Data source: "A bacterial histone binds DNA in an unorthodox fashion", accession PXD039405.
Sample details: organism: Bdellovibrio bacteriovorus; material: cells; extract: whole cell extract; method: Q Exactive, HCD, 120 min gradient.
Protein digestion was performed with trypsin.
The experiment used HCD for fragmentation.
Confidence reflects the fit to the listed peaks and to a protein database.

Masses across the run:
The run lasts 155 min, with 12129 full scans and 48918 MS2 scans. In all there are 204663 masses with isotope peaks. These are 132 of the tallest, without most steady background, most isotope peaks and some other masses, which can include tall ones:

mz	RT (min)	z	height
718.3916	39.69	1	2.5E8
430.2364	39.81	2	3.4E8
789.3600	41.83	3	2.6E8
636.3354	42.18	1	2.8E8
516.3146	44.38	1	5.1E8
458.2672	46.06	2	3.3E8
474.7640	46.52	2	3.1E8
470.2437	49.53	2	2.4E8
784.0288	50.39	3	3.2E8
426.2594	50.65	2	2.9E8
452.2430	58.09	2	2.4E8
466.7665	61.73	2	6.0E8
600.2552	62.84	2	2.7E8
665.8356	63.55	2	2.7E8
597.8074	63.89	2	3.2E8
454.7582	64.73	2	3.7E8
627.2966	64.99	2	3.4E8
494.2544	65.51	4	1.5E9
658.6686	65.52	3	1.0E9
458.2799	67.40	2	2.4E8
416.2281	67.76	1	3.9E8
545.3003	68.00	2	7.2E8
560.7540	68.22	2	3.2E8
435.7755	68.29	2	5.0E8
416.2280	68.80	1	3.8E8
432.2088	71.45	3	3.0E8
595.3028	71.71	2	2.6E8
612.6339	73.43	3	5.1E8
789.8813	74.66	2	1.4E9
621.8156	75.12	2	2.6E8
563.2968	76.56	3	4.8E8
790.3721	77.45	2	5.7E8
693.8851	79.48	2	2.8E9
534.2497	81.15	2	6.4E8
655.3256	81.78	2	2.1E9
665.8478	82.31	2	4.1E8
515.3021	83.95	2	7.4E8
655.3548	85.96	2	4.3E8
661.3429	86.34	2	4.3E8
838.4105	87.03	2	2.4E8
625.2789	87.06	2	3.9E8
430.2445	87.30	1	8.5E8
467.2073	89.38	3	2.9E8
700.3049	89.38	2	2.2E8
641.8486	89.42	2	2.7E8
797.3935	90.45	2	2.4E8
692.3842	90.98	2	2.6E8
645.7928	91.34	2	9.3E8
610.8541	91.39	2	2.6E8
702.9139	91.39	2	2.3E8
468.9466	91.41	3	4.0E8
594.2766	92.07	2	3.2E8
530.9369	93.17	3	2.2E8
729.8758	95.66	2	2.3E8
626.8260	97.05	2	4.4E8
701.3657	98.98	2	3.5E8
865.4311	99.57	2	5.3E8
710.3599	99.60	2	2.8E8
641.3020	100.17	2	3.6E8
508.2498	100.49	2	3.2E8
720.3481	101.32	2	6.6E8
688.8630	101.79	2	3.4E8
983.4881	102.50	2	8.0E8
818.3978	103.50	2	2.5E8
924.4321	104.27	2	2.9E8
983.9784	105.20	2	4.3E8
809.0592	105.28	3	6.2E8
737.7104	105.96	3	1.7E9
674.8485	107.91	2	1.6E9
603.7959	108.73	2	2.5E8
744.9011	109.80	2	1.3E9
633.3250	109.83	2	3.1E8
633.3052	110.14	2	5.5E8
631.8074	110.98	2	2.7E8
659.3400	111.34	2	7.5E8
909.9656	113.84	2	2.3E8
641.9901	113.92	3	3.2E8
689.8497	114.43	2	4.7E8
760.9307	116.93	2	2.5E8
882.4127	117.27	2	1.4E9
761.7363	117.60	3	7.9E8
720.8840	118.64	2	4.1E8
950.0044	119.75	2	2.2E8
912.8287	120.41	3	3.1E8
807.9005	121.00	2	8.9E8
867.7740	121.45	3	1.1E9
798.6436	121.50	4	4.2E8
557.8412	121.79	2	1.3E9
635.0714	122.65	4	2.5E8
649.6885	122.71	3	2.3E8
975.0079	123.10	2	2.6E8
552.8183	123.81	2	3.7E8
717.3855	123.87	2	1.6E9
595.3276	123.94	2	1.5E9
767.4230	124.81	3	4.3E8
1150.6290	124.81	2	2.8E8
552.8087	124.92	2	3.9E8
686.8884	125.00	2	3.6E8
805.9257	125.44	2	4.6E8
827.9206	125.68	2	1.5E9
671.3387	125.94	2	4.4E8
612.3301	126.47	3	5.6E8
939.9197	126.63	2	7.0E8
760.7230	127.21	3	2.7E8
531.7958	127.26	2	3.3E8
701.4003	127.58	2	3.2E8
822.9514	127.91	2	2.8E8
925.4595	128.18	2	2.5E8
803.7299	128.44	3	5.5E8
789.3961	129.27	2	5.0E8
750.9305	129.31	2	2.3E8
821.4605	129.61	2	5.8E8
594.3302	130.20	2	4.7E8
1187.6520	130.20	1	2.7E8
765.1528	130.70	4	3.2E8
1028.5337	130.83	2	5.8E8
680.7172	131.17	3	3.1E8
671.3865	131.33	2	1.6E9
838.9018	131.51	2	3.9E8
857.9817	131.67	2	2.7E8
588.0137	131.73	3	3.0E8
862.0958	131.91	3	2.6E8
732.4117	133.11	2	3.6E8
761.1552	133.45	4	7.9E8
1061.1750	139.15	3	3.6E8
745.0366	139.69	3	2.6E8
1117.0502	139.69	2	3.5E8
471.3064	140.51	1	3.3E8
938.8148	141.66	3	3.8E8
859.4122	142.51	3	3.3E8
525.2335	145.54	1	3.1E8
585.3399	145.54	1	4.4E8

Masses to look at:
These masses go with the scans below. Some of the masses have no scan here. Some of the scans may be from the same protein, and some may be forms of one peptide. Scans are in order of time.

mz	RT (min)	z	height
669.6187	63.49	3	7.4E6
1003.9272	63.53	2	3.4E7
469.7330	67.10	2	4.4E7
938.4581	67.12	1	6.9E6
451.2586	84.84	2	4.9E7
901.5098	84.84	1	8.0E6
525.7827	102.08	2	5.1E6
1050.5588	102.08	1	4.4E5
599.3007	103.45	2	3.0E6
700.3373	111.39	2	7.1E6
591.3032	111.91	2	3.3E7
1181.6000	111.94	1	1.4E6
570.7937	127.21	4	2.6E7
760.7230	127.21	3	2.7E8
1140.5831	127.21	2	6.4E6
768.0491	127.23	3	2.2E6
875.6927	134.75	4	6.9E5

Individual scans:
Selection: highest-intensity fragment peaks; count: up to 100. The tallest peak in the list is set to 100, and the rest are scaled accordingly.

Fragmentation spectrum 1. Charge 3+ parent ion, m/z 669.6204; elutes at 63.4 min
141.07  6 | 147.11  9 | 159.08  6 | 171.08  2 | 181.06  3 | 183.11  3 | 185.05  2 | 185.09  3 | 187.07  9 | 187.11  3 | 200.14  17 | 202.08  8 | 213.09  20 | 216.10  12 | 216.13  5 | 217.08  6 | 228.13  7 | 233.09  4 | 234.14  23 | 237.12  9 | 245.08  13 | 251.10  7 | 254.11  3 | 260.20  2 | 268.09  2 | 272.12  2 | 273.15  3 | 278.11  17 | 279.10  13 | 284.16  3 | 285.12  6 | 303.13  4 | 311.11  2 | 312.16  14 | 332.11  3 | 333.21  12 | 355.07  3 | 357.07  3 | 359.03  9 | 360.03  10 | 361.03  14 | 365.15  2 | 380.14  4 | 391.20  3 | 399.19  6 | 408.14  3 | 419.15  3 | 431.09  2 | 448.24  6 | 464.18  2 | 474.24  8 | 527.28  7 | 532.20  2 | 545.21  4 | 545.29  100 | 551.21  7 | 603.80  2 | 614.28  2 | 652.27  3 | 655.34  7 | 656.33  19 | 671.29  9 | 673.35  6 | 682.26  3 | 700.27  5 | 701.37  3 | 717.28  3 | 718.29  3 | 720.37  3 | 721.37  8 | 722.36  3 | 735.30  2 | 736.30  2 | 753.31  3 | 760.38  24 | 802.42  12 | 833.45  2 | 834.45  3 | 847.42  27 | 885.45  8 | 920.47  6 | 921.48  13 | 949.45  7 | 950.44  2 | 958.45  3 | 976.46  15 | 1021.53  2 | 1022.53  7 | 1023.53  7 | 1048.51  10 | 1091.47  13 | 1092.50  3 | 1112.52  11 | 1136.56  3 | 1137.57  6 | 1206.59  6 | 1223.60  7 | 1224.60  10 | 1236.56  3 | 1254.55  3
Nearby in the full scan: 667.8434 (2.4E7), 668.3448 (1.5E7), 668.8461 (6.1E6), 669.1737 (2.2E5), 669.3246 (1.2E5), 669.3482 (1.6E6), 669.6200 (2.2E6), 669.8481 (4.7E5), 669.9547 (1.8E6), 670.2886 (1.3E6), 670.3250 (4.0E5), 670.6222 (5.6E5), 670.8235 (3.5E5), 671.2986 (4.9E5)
First choice: ADYNSTTYDESSQPDVSK - 0.99
From: Porin (Bd0459, Q6MQK7)
Peaks accounted for: 147.11 (y1) | 159.08 (a2) | 185.09 (internal PD-28) | 187.07 (b2) | 187.11 (internal VS) | 202.08 (internal NS) | 213.09 (internal PD) | 216.10 (internal SQ) | 216.13 (y2-18) | 217.08 (internal ES) | 234.14 (y2) | 245.08 (internal DE) | 251.10 (internal DY-28) | 273.15 (y5(2+)) | 278.11 (internal YN) | 279.10 (internal DY) | 285.12 (internal NST-18) | 303.13 (internal NST) | 312.16 (internal PDV) | 332.11 (internal DES) | 333.21 (y3) | 365.15 (internal YNS) | 380.14 (internal TYD) | 399.19 (internal PDVS) | 448.24 (y4) | 464.18 (b4) | 527.28 (y5-18) | 545.29 (y5) | 551.21 (b5) | 652.27 (b6) | 655.34 (y6-18) | 656.33 (y6-17) | 673.35 (y6) | 735.30 (b7-18) | 753.31 (b7) | 760.38 (y7) | 847.42 (y8) | 958.45 (y9-18) | 976.46 (y9) | 1091.47 (y10) | 1254.55 (y11)

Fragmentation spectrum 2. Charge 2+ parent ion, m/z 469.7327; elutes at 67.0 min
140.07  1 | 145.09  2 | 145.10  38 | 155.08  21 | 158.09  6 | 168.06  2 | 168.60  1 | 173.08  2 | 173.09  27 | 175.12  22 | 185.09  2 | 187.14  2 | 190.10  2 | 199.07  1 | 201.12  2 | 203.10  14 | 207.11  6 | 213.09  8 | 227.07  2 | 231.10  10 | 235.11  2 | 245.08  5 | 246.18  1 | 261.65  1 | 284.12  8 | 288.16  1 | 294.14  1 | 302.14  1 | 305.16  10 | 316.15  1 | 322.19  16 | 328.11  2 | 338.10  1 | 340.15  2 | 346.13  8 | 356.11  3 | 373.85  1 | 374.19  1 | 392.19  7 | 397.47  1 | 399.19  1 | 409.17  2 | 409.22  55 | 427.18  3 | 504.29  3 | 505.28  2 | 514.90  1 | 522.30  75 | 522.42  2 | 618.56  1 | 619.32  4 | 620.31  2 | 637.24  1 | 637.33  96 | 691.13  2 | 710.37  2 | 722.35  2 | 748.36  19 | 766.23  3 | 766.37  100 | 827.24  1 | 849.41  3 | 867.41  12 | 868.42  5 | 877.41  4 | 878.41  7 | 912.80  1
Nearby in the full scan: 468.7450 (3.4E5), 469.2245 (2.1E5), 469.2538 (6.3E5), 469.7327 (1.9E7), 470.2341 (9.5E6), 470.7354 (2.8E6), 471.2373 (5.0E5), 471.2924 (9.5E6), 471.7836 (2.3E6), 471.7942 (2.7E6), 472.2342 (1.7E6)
First choice: ATEDLSFR - 0.99
From: Porin (Bd0459, Q6MQK7)
Peaks accounted for: 145.10 (a2) | 155.08 (b2-18) | 158.09 (y1-17) | 173.09 (b2) | 175.12 (y1) | 201.12 (internal LS) | 203.10 (internal TE-28) | 207.11 (internal SF-28) | 213.09 (internal TE-18) | 227.07 (internal ED-18) | 231.10 (internal TE) | 235.11 (internal SF) | 245.08 (internal ED) | 261.65 (y4(2+)) | 284.12 (b3-18) | 302.14 (b3) | 305.16 (y2-17) | 316.15 (internal DLS) | 322.19 (y2) | 328.11 (internal TED-18) | 346.13 (internal TED) | 392.19 (y3-17) | 409.22 (y3) | 504.29 (y4-18) | 522.30 (y4) | 619.32 (y5-18) | 620.31 (y5-17) | 637.33 (y5) | 748.36 (y6-18) | 766.37 (y6) | 849.41 (y7-18) | 867.41 (y7)

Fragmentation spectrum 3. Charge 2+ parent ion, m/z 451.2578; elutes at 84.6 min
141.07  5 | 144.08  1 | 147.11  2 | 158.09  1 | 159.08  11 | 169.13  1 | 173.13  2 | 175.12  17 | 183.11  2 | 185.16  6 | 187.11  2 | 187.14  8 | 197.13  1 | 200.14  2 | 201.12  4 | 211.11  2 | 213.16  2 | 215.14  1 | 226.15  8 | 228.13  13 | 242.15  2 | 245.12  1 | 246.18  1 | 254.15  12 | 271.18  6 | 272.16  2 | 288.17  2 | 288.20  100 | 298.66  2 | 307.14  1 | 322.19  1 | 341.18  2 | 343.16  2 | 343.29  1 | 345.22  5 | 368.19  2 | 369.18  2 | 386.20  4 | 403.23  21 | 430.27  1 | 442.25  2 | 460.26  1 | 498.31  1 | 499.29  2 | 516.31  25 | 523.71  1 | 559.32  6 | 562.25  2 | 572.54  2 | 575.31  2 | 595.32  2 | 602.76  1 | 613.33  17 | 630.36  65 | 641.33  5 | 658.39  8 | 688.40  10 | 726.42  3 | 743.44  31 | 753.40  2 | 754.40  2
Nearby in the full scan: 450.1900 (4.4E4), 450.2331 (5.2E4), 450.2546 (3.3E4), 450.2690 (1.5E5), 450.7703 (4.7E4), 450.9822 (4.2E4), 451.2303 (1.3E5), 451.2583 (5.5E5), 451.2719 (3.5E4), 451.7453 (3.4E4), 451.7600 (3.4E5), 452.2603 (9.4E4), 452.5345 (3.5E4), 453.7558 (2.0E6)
First choice: GTLNLDLR - 0.99
From: Porin (Bd0459, Q6MQK7)
Peaks accounted for: 141.07 (b2-18) | 158.09 (y1-17) | 159.08 (b2) | 175.12 (y1) | 187.14 (internal TL-28) | 197.13 (internal TL-18) | 200.14 (internal LN-28) | 215.14 (internal TL) | 228.13 (internal LN) | 254.15 (b3-18) | 271.18 (y2-17) | 272.16 (b3) | 288.20 (y2) | 343.16 (internal NLD) | 368.19 (b4-18) | 369.18 (b4-17) | 386.20 (b4) | 403.23 (y3) | 442.25 (prec-18(2+)) | 498.31 (y4-18) | 499.29 (b5) | 516.31 (y4) | 613.33 (y5-17) | 630.36 (y5) | 726.42 (y6-17) | 743.44 (y6)

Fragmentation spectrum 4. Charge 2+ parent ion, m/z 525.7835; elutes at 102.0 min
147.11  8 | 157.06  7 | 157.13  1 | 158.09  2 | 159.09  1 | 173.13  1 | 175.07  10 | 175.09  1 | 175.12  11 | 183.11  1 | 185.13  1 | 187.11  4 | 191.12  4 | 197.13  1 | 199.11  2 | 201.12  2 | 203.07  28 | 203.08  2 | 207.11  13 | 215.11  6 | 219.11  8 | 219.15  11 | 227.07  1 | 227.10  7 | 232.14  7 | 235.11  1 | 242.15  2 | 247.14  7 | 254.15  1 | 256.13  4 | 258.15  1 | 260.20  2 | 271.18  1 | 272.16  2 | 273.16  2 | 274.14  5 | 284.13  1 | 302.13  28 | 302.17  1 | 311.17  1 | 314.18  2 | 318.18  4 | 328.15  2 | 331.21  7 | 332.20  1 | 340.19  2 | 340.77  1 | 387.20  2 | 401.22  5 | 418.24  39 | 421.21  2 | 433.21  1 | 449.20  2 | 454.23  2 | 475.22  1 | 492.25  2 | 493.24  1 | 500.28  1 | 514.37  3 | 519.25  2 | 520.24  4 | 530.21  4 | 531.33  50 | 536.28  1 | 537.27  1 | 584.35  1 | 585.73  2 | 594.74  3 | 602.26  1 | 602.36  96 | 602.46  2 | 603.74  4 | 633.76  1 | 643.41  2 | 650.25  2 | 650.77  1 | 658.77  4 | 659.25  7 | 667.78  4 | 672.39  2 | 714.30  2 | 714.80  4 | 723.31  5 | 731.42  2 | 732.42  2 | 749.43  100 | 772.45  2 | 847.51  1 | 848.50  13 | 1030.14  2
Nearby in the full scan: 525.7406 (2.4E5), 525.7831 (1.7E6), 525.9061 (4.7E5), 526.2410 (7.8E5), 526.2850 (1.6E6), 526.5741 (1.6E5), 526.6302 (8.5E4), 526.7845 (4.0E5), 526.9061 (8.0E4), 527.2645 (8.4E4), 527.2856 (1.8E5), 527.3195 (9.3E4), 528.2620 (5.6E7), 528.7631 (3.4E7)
First choice: SDVFALSVGR - 0.99
From: Porin (Bd0459, Q6MQK7)
Peaks accounted for: 157.13 (internal AL-28) | 158.09 (y1-17) | 173.13 (internal LS-28) | 175.07 (a2) | 175.12 (y1) | 183.11 (internal LS-18) | 185.13 (internal AL) | 187.11 (internal SV) | 191.12 (internal FA-28) | 201.12 (internal LS) | 203.07 (b2) | 215.11 (y2-17) | 219.11 (internal FA) | 219.15 (internal VF-28) | 232.14 (y2) | 247.14 (internal VF) | 254.15 (internal ALS-18) | 272.16 (internal ALS) | 274.14 (a3) | 284.13 (b3-18) | 302.13 (b3) | 314.18 (y3-17) | 318.18 (internal VFA) | 331.21 (y3) | 401.22 (y4-17) | 418.24 (y4) | 433.21 (internal DVFA) | 449.20 (b4) | 492.25 (a5) | 520.24 (b5) | 531.33 (y5) | 584.35 (y6-18) | 602.36 (y6) | 731.42 (y7-18) | 749.43 (y7) | 848.50 (y8)

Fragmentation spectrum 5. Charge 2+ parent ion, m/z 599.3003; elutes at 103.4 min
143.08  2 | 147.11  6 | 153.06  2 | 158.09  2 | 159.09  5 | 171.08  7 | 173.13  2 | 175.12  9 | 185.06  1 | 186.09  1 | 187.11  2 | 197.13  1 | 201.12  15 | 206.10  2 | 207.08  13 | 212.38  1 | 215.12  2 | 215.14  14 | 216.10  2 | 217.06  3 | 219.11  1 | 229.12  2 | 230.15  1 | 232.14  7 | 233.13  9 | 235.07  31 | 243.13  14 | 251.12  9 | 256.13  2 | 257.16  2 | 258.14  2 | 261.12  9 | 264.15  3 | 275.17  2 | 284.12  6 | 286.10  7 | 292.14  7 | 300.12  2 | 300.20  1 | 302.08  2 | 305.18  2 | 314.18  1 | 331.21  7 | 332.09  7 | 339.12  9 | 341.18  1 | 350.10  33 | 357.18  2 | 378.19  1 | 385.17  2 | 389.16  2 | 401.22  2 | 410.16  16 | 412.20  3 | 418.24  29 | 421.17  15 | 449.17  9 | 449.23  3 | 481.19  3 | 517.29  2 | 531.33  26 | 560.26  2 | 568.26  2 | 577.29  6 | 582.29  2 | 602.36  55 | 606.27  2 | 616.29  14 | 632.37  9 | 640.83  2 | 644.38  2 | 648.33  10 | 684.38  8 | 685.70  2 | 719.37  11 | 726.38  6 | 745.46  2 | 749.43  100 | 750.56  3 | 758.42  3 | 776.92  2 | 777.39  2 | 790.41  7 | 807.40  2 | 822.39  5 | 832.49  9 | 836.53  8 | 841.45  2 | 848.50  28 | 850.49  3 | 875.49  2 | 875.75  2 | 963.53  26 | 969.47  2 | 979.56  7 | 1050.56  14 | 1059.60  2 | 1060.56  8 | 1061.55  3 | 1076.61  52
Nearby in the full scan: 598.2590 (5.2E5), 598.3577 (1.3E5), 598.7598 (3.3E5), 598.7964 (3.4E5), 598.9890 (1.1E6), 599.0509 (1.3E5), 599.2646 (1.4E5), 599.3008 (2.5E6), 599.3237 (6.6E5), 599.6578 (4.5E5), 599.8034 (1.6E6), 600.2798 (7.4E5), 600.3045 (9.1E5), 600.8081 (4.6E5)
Compared with scan 4, the neutral mass is about 147.03 Da heavier. Shared peaks include scan 4's y1, y2, y3, y4, y5, y6, y7 and y8. Moved by the same mass: that scan's b2 to 350.10 (b3 here), b3 to 449.17 (b4 here).
First choice: M[Oxidation]SDVFALSVGR - 0.99
From: Porin (Bd0459, Q6MQK7)
Peaks accounted for: 158.09 (y1-17) | 171.08 (b2-64) | 173.13 (internal LS-28) | 175.12 (y1) | 187.11 (internal SV) | 201.12 (internal LS) | 207.08 (a2) | 215.12 (y2-17) | 217.06 (b2-18) | 219.11 (internal FA) | 232.14 (y2) | 235.07 (b2) | 257.16 (y5-18(2+)) | 286.10 (b3-64) | 314.18 (y3-17) | 331.21 (y3) | 332.09 (b3-18) | 350.10 (b3) | 385.17 (b4-64) | 401.22 (y4-17) | 418.24 (y4) | 421.17 (a4) | 449.17 (b4) | 531.33 (y5) | 602.36 (y6) | 749.43 (y7) | 848.50 (y8) | 963.53 (y9) | 1050.56 (y10)

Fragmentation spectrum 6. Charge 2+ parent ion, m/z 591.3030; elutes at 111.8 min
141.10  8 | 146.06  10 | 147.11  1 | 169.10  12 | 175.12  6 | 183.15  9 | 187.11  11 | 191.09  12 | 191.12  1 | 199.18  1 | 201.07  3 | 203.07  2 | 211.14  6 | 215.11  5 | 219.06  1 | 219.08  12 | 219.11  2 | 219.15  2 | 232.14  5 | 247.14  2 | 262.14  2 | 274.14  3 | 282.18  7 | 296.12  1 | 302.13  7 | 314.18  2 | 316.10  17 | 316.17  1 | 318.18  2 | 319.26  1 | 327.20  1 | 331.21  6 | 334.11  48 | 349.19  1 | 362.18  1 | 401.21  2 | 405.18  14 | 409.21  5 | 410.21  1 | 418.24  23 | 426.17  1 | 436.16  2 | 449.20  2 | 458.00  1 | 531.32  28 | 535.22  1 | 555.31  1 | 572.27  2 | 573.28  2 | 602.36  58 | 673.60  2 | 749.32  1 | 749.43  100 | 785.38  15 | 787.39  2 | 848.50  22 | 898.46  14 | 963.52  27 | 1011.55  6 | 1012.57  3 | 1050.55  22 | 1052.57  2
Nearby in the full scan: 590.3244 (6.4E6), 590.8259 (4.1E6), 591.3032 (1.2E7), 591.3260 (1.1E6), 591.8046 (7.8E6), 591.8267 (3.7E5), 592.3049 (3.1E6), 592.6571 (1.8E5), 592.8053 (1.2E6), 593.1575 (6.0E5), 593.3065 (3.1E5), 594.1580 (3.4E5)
Relative to scan 5, this peptide measures about 15.99 Da lighter. The peaks in common include that scan's y3, y4, y5, y6, y7, y8, y9 and y10. Moved by the same mass: that scan's b2 to 219.08, b3 to 334.11.
First choice: MSDVFALSVGR - 0.99
From: Porin (Bd0459, Q6MQK7)
Peaks accounted for: 175.12 (y1) | 187.11 (internal SV) | 191.09 (a2) | 191.12 (internal FA-28) | 201.07 (b2-18) | 203.07 (internal SD) | 215.11 (y2-17) | 219.08 (b2) | 219.11 (internal FA) | 219.15 (internal VF-28) | 232.14 (y2) | 247.14 (internal VF) | 302.13 (internal SDV) | 314.18 (y3-17) | 316.10 (b3-18) | 318.18 (internal VFA) | 331.21 (y3) | 334.11 (b3) | 401.21 (y4-17) | 418.24 (y4) | 449.20 (internal SDVF) | 531.32 (y5) | 602.36 (y6) | 749.43 (y7) | 848.50 (y8) | 963.52 (y9) | 1050.55 (y10)
Looks chimeric with: APLLGGVYFDK, charge 2, m/z 590.32; its peaks: 147.11 (y1) | 169.10 (b2) | 262.14 (y2) | 282.18 (b3) | 409.21 (y3) | 572.27 (y4) | 785.38 (y7) | 898.46 (y8) | 1011.55 (y9)

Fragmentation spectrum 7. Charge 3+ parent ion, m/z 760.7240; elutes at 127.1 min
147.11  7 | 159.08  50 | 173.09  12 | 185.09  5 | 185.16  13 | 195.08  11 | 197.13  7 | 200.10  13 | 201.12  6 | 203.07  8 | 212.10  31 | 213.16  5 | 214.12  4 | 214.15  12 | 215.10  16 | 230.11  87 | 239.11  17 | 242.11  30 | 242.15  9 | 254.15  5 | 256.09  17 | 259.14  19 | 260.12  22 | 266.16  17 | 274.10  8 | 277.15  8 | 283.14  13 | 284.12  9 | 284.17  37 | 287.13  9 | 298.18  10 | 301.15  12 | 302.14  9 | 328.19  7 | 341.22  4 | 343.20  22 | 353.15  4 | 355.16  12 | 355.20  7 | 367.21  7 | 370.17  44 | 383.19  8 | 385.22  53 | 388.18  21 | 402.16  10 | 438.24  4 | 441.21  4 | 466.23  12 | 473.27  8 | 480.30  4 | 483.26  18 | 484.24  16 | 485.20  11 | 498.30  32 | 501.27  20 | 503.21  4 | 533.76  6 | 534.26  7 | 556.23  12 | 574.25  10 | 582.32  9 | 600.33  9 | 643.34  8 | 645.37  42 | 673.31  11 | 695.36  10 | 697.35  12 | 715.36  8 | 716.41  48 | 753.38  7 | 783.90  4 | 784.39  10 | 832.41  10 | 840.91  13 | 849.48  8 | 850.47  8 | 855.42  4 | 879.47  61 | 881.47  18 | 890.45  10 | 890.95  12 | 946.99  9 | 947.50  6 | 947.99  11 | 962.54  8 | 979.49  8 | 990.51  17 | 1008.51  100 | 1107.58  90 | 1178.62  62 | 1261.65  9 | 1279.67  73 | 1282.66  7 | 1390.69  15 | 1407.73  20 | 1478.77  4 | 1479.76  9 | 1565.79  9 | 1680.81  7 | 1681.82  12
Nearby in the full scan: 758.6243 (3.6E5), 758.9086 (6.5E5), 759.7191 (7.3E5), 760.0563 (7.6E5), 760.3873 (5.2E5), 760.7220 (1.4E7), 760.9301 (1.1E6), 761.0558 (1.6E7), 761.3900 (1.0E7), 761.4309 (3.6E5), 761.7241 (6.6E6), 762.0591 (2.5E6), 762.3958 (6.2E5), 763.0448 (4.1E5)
First choice: SATQLVDSAQTAVEYAFLTHK - 0.99
From: Porin (Bd0459, Q6MQK7)
Peaks accounted for: 147.11 (y1) | 159.08 (b2) | 173.09 (internal AT) | 185.16 (internal LV-28) | 200.10 (internal AQ) | 203.07 (internal DS) | 212.10 (internal TQ-18) | 213.16 (internal LV) | 214.15 (internal QL-28) | 215.10 (internal VD) | 230.11 (internal TQ) | 239.11 (internal TH) | 242.11 (b3-18) | 242.15 (internal QL) | 256.09 (internal DSA-18) | 260.12 (b3) | 266.16 (y2-18) | 274.10 (internal DSA) | 283.14 (internal ATQ-18) | 284.12 (internal VDS-18) | 284.17 (y2) | 287.13 (internal SAQ) | 301.15 (internal ATQ) | 302.14 (internal VDS) | 328.19 (internal LVD) | 341.22 (internal QLV) | 343.20 (internal TQL) | 367.21 (y3-18) | 370.17 (b4-18) | 385.22 (y3) | 388.18 (b4) | 402.16 (internal DSAQ) | 480.30 (y4-18) | 483.26 (b5-18) | 484.24 (b5-17) | 498.30 (y4) | 582.32 (b6-18) | 600.33 (b6) | 645.37 (y5) | 695.36 (y12-18(2+)) | 697.35 (b7-18) | 715.36 (b7) | 716.41 (y6) | 784.39 (b8-18) | 840.91 (y15(2+)) | 855.42 (b9-18) | 879.47 (y7) | 890.45 (y16(2+)) | 890.95 (y16(2+) iso1) | 946.99 (y17(2+)) | 990.51 (y8-18) | 1008.51 (y8) | 1107.58 (y9) | 1178.62 (y10) | 1261.65 (y11-18) | 1279.67 (y11) | 1390.69 (y12-17) | 1407.73 (y12) | 1478.77 (y13) | 1565.79 (y14) | 1680.81 (y15) | 1681.82 (y15 iso1)

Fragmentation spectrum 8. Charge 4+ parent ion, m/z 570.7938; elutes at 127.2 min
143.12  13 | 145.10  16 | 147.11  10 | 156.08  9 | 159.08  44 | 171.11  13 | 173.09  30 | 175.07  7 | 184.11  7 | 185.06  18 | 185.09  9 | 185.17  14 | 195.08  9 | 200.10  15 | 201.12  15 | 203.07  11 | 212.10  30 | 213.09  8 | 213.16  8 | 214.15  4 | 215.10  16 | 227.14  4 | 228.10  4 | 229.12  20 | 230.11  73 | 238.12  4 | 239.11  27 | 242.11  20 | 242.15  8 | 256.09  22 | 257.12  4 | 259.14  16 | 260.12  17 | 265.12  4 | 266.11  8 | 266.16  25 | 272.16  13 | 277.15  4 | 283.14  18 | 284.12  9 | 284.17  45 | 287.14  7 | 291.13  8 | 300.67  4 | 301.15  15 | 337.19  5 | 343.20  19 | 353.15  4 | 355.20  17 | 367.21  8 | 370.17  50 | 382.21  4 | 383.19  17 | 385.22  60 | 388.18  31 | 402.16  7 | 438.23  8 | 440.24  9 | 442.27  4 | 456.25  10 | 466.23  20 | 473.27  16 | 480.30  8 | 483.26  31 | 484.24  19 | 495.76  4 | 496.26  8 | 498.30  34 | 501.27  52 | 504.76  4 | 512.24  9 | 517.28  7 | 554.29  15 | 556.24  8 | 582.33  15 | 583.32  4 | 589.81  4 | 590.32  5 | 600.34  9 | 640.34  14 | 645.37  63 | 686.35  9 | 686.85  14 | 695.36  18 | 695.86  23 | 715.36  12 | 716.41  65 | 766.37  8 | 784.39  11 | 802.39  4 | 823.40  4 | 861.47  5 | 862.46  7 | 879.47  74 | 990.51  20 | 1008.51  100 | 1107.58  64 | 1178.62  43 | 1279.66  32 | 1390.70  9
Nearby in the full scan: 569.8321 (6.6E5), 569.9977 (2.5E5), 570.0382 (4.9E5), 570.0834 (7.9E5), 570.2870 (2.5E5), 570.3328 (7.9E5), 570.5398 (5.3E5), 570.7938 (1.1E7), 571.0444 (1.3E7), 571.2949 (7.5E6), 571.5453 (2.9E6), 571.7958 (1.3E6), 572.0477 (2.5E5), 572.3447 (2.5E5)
The same neutral mass as scan 7, in a different charge state and at about the same time. Shared peaks include scan 7's y4, y5, y6, y7, y8, y9, y10 and y11.
First choice: SATQLVDSAQTAVEYAFLTHK - 0.99
From: Porin (Bd0459, Q6MQK7)
Peaks accounted for: 143.12 (internal AV-28) | 145.10 (internal AT-28) | 147.11 (y1) | 159.08 (b2) | 171.11 (internal AV) | 173.09 (internal AT) | 175.07 (internal DS-28) | 184.11 (y3-18(2+)) | 185.06 (internal DS-18) | 185.17 (internal LV-28) | 200.10 (internal AQ) | 201.12 (internal VE-28) | 203.07 (internal DS) | 212.10 (internal TQ-18) | 213.16 (internal LV) | 214.15 (internal QL-28) | 215.10 (internal VD) | 229.12 (internal VE) | 230.11 (internal TQ) | 239.11 (internal TH) | 242.11 (b3-18) | 242.15 (internal QL) | 260.12 (b3) | 266.16 (y2-18) | 272.16 (internal TAV) | 283.14 (internal ATQ-18) | 284.17 (y2) | 287.14 (internal SAQ) | 301.15 (internal ATQ) | 343.20 (internal TQL) | 367.21 (y3-18) | 370.17 (b4-18) | 385.22 (y3) | 388.18 (b4) | 402.16 (internal DSAQ) | 440.24 (y7(2+)) | 442.27 (internal TQLV) | 456.25 (internal QLVD) | 473.27 (a5) | 480.30 (y4-18) | 483.26 (b5-18) | 484.24 (b5-17) | 495.76 (y8-18(2+)) | 498.30 (y4) | 501.27 (b5) | 504.76 (y8(2+)) | 554.29 (y9(2+)) | 589.81 (y10(2+)) | 590.32 (y10(2+) iso1) | 600.34 (b6) | 640.34 (y11(2+)) | 645.37 (y5) | 695.36 (y12-18(2+)) | 695.86 (y12-17(2+)) | 715.36 (b7) | 716.41 (y6) | 784.39 (b8-18) | 802.39 (b8) | 861.47 (y7-18) | 879.47 (y7) | 990.51 (y8-18) | 1008.51 (y8) | 1107.58 (y9) | 1178.62 (y10) | 1279.66 (y11) | 1390.70 (y12-17)

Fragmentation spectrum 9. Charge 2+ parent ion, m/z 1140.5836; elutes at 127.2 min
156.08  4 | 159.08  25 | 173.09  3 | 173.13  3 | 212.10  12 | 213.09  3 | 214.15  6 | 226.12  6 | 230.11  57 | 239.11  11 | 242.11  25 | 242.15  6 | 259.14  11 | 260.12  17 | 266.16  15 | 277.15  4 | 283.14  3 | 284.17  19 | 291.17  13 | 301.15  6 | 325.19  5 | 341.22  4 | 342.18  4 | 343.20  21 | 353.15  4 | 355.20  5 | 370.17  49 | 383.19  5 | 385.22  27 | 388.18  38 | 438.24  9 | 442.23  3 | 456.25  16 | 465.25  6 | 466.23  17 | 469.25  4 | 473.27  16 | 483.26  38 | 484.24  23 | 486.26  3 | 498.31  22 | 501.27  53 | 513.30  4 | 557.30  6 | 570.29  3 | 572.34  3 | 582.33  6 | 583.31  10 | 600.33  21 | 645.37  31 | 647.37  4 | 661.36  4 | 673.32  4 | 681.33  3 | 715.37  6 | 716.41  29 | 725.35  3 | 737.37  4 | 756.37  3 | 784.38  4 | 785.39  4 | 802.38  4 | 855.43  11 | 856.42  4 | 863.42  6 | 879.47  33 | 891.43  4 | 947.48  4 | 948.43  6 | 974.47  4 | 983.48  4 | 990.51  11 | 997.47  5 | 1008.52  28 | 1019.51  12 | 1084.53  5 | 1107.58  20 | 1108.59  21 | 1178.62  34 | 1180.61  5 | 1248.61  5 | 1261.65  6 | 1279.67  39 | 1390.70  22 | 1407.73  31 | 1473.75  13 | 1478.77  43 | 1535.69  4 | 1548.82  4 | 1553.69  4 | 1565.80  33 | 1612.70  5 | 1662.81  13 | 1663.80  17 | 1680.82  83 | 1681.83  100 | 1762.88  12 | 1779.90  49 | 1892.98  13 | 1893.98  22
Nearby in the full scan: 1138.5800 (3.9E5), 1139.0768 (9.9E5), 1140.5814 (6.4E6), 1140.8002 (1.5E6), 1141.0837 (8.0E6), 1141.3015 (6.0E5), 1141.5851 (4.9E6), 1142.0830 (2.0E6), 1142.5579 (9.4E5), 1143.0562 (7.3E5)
The same neutral mass as scan 7, at another charge and at about the same time. The peaks in common include that scan's y8, y9, y10, y11, y12, y13, y14 and y15.
First choice: SATQLVDSAQTAVEYAFLTHK - 0.99
From: Porin (Bd0459, Q6MQK7)
Peaks accounted for: 159.08 (b2) | 173.09 (internal AT) | 212.10 (internal TQ-18) | 214.15 (internal QL-28) | 230.11 (internal TQ) | 239.11 (internal TH) | 242.11 (b3-18) | 242.15 (internal QL) | 260.12 (b3) | 266.16 (y2-18) | 283.14 (internal ATQ-18) | 284.17 (y2) | 301.15 (internal ATQ) | 325.19 (internal TQL-18) | 341.22 (internal QLV) | 343.20 (internal TQL) | 370.17 (b4-18) | 385.22 (y3) | 388.18 (b4) | 456.25 (internal QLVD) | 473.27 (a5) | 483.26 (b5-18) | 484.24 (b5-17) | 498.31 (y4) | 501.27 (b5) | 582.33 (b6-18) | 583.31 (b6-17) | 600.33 (b6) | 645.37 (y5) | 715.37 (b7) | 716.41 (y6) | 784.38 (b8-18) | 855.43 (b9-18) | 879.47 (y7) | 983.48 (b10-18) | 990.51 (y8-18) | 1008.52 (y8) | 1084.53 (b11-18) | 1107.58 (y9) | 1108.59 (y9 iso1) | 1178.62 (y10) | 1261.65 (y11-18) | 1279.67 (y11) | 1390.70 (y12-17) | 1407.73 (y12) | 1478.77 (y13) | 1565.80 (y14) | 1662.81 (y15-18) | 1663.80 (y15-17) | 1680.82 (y15) | 1681.83 (y15 iso1) | 1762.88 (y16-17) | 1779.90 (y16) | 1892.98 (y17) | 1893.98 (y17 iso1)

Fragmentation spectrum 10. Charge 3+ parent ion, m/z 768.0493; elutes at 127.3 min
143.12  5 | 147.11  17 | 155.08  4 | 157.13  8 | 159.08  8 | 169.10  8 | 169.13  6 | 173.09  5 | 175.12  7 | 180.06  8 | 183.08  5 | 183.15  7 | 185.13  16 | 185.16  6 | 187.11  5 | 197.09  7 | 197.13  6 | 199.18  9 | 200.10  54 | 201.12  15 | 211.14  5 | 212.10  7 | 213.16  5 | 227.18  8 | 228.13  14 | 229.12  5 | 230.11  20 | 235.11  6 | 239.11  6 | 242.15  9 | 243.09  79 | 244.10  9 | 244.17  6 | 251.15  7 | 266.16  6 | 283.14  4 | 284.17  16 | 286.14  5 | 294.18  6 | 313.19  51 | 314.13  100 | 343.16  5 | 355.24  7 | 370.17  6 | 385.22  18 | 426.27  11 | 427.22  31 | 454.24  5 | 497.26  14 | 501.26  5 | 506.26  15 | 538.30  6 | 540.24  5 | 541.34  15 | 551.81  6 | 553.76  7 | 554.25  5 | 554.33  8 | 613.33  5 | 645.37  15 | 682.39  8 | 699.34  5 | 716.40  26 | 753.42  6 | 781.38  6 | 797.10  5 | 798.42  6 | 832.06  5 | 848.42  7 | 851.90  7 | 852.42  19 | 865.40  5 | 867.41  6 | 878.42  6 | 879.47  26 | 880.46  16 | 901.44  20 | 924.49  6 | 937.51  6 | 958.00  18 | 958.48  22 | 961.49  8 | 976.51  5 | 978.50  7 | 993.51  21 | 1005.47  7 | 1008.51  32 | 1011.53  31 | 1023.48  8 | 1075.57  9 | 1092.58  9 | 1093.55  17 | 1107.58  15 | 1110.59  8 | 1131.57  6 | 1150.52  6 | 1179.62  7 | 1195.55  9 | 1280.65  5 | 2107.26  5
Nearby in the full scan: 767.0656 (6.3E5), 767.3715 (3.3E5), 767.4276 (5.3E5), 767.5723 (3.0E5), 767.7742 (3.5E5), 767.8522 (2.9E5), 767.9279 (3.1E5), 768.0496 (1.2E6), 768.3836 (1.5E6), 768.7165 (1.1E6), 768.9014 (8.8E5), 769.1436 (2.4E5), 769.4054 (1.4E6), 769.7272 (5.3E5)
Relative to scan 9, the neutral mass is about 21.97 Da heavier. The peaks in common include scan 9's b2, y2, y3, y5, y6, y7, y8 and y9.
First choice: SATQLVDSAQTAVEYAFLTHK and a sodium ion in place of a proton (+21.982 Da), position not fixed by the fragments - 0.90
From: Porin (Bd0459, Q6MQK7)
Peaks accounted for: 147.11 (y1) | 159.08 (b2) | 266.16 (y2-18) | 284.17 (y2) | 370.17 (b4-18) | 385.22 (y3) | 645.37 (y5) | 716.40 (y6) | 851.90 (y15(2+)) | 879.47 (y7) | 901.44 (y16(2+)) | 1005.47 (b10-18) | 1008.51 (y8) | 1023.48 (b10) | 1107.58 (y9) | 1195.55 (b12)

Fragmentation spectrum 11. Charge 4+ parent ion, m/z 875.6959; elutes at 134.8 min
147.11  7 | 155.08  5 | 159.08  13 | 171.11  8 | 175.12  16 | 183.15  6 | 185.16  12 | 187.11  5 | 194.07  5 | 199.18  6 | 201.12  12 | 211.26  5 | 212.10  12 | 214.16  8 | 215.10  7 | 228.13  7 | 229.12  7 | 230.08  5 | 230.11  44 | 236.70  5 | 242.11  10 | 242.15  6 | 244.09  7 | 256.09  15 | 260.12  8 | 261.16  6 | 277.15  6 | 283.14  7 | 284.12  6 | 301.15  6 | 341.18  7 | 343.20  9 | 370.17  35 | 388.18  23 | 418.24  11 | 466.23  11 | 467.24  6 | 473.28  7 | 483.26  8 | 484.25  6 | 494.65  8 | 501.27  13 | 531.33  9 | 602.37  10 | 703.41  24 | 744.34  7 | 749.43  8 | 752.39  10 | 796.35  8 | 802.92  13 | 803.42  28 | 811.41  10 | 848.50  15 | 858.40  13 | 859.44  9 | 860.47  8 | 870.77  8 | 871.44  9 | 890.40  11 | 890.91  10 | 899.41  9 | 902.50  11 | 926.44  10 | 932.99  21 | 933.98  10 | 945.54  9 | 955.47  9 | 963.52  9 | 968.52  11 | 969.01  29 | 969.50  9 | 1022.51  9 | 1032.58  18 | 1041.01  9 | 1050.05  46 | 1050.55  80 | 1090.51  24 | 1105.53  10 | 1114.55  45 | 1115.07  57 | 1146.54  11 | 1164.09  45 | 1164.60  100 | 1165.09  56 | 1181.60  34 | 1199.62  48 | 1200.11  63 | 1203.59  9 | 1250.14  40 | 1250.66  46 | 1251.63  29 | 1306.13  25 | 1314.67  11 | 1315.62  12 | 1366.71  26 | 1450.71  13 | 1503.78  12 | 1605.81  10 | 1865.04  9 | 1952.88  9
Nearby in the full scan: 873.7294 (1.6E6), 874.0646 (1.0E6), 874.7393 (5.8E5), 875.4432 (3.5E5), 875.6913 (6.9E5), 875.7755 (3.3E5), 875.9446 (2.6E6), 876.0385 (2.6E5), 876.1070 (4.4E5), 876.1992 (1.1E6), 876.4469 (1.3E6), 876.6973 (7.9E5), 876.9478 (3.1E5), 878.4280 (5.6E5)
Against scan 9, the neutral mass is about 1219.60 Da heavier. Recurring here: scan 9's b2, b3, b4 and b5. Shifted by that mass: that scan's y2 to 1503.78 (y13 here).
First choice: SATQLVDSAQTAVEYAFLTHK[Carbamidomethyl]MSDVFALSVGR - 0.90
From: Porin (Bd0459, Q6MQK7)
Peaks accounted for: 159.08 (b2) | 175.12 (y1) | 242.11 (b3-18) | 260.12 (b3) | 283.14 (internal ATQ-18) | 301.15 (internal ATQ) | 343.20 (internal TQL) | 370.17 (b4-18) | 388.18 (b4) | 418.24 (y4) | 483.26 (b5-18) | 501.27 (b5) | 531.33 (y5) | 602.37 (y6) | 749.43 (y7) | 752.39 (y13(2+)) | 802.92 (y14(2+)) | 848.50 (y8) | 859.44 (y15(2+)) | 871.44 (prec-17(4+)) | 932.99 (y16(2+)) | 963.52 (y9) | 968.52 (y17(2+)) | 1050.05 (y18(2+)) | 1050.55 (y10) | 1114.55 (y19(2+)) | 1164.09 (y20(2+)) | 1181.60 (y11) | 1199.62 (y21(2+)) | 1250.14 (y22(2+)) | 1366.71 (y12) | 1450.71 (y26(2+)) | 1503.78 (y13)

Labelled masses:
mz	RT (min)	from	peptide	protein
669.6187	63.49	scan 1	ADYNSTTYDESSQPDVSK	Porin (Q6MQK7)
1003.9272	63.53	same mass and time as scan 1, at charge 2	ADYNSTTYDESSQPDVSK	Porin (Q6MQK7)
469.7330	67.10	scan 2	ATEDLSFR	Porin (Q6MQK7)
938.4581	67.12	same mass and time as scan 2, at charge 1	ATEDLSFR	Porin (Q6MQK7)
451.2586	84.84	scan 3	GTLNLDLR	Porin (Q6MQK7)
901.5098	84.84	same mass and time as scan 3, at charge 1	GTLNLDLR	Porin (Q6MQK7)
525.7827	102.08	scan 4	SDVFALSVGR	Porin (Q6MQK7)
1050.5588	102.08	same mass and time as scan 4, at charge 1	SDVFALSVGR	Porin (Q6MQK7)
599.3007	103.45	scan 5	M[Oxidation]SDVFALSVGR	Porin (Q6MQK7)
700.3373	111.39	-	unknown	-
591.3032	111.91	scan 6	MSDVFALSVGR	Porin (Q6MQK7)
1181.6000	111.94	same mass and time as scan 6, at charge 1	MSDVFALSVGR	Porin (Q6MQK7)
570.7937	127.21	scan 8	SATQLVDSAQTAVEYAFLTHK	Porin (Q6MQK7)
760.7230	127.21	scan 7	SATQLVDSAQTAVEYAFLTHK	Porin (Q6MQK7)
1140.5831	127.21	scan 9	SATQLVDSAQTAVEYAFLTHK	Porin (Q6MQK7)
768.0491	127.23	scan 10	SATQLVDSAQTAVEYAFLTHK with a sodium ion in place of a proton (+21.982 Da) (unlocalised)	Porin (Q6MQK7)
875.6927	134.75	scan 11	SATQLVDSAQTAVEYAFLTHK[Carbamidomethyl]MSDVFALSVGR	Porin (Q6MQK7)

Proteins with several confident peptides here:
- Scans 1, 2, 3, 4, 5, 6, 7, 8, 9, 10 and 11: 7 peptides of Porin (Bd0459, Q6MQK7). These scans cover residues 21-46, 60-67 and 75-106 of its 347 residues.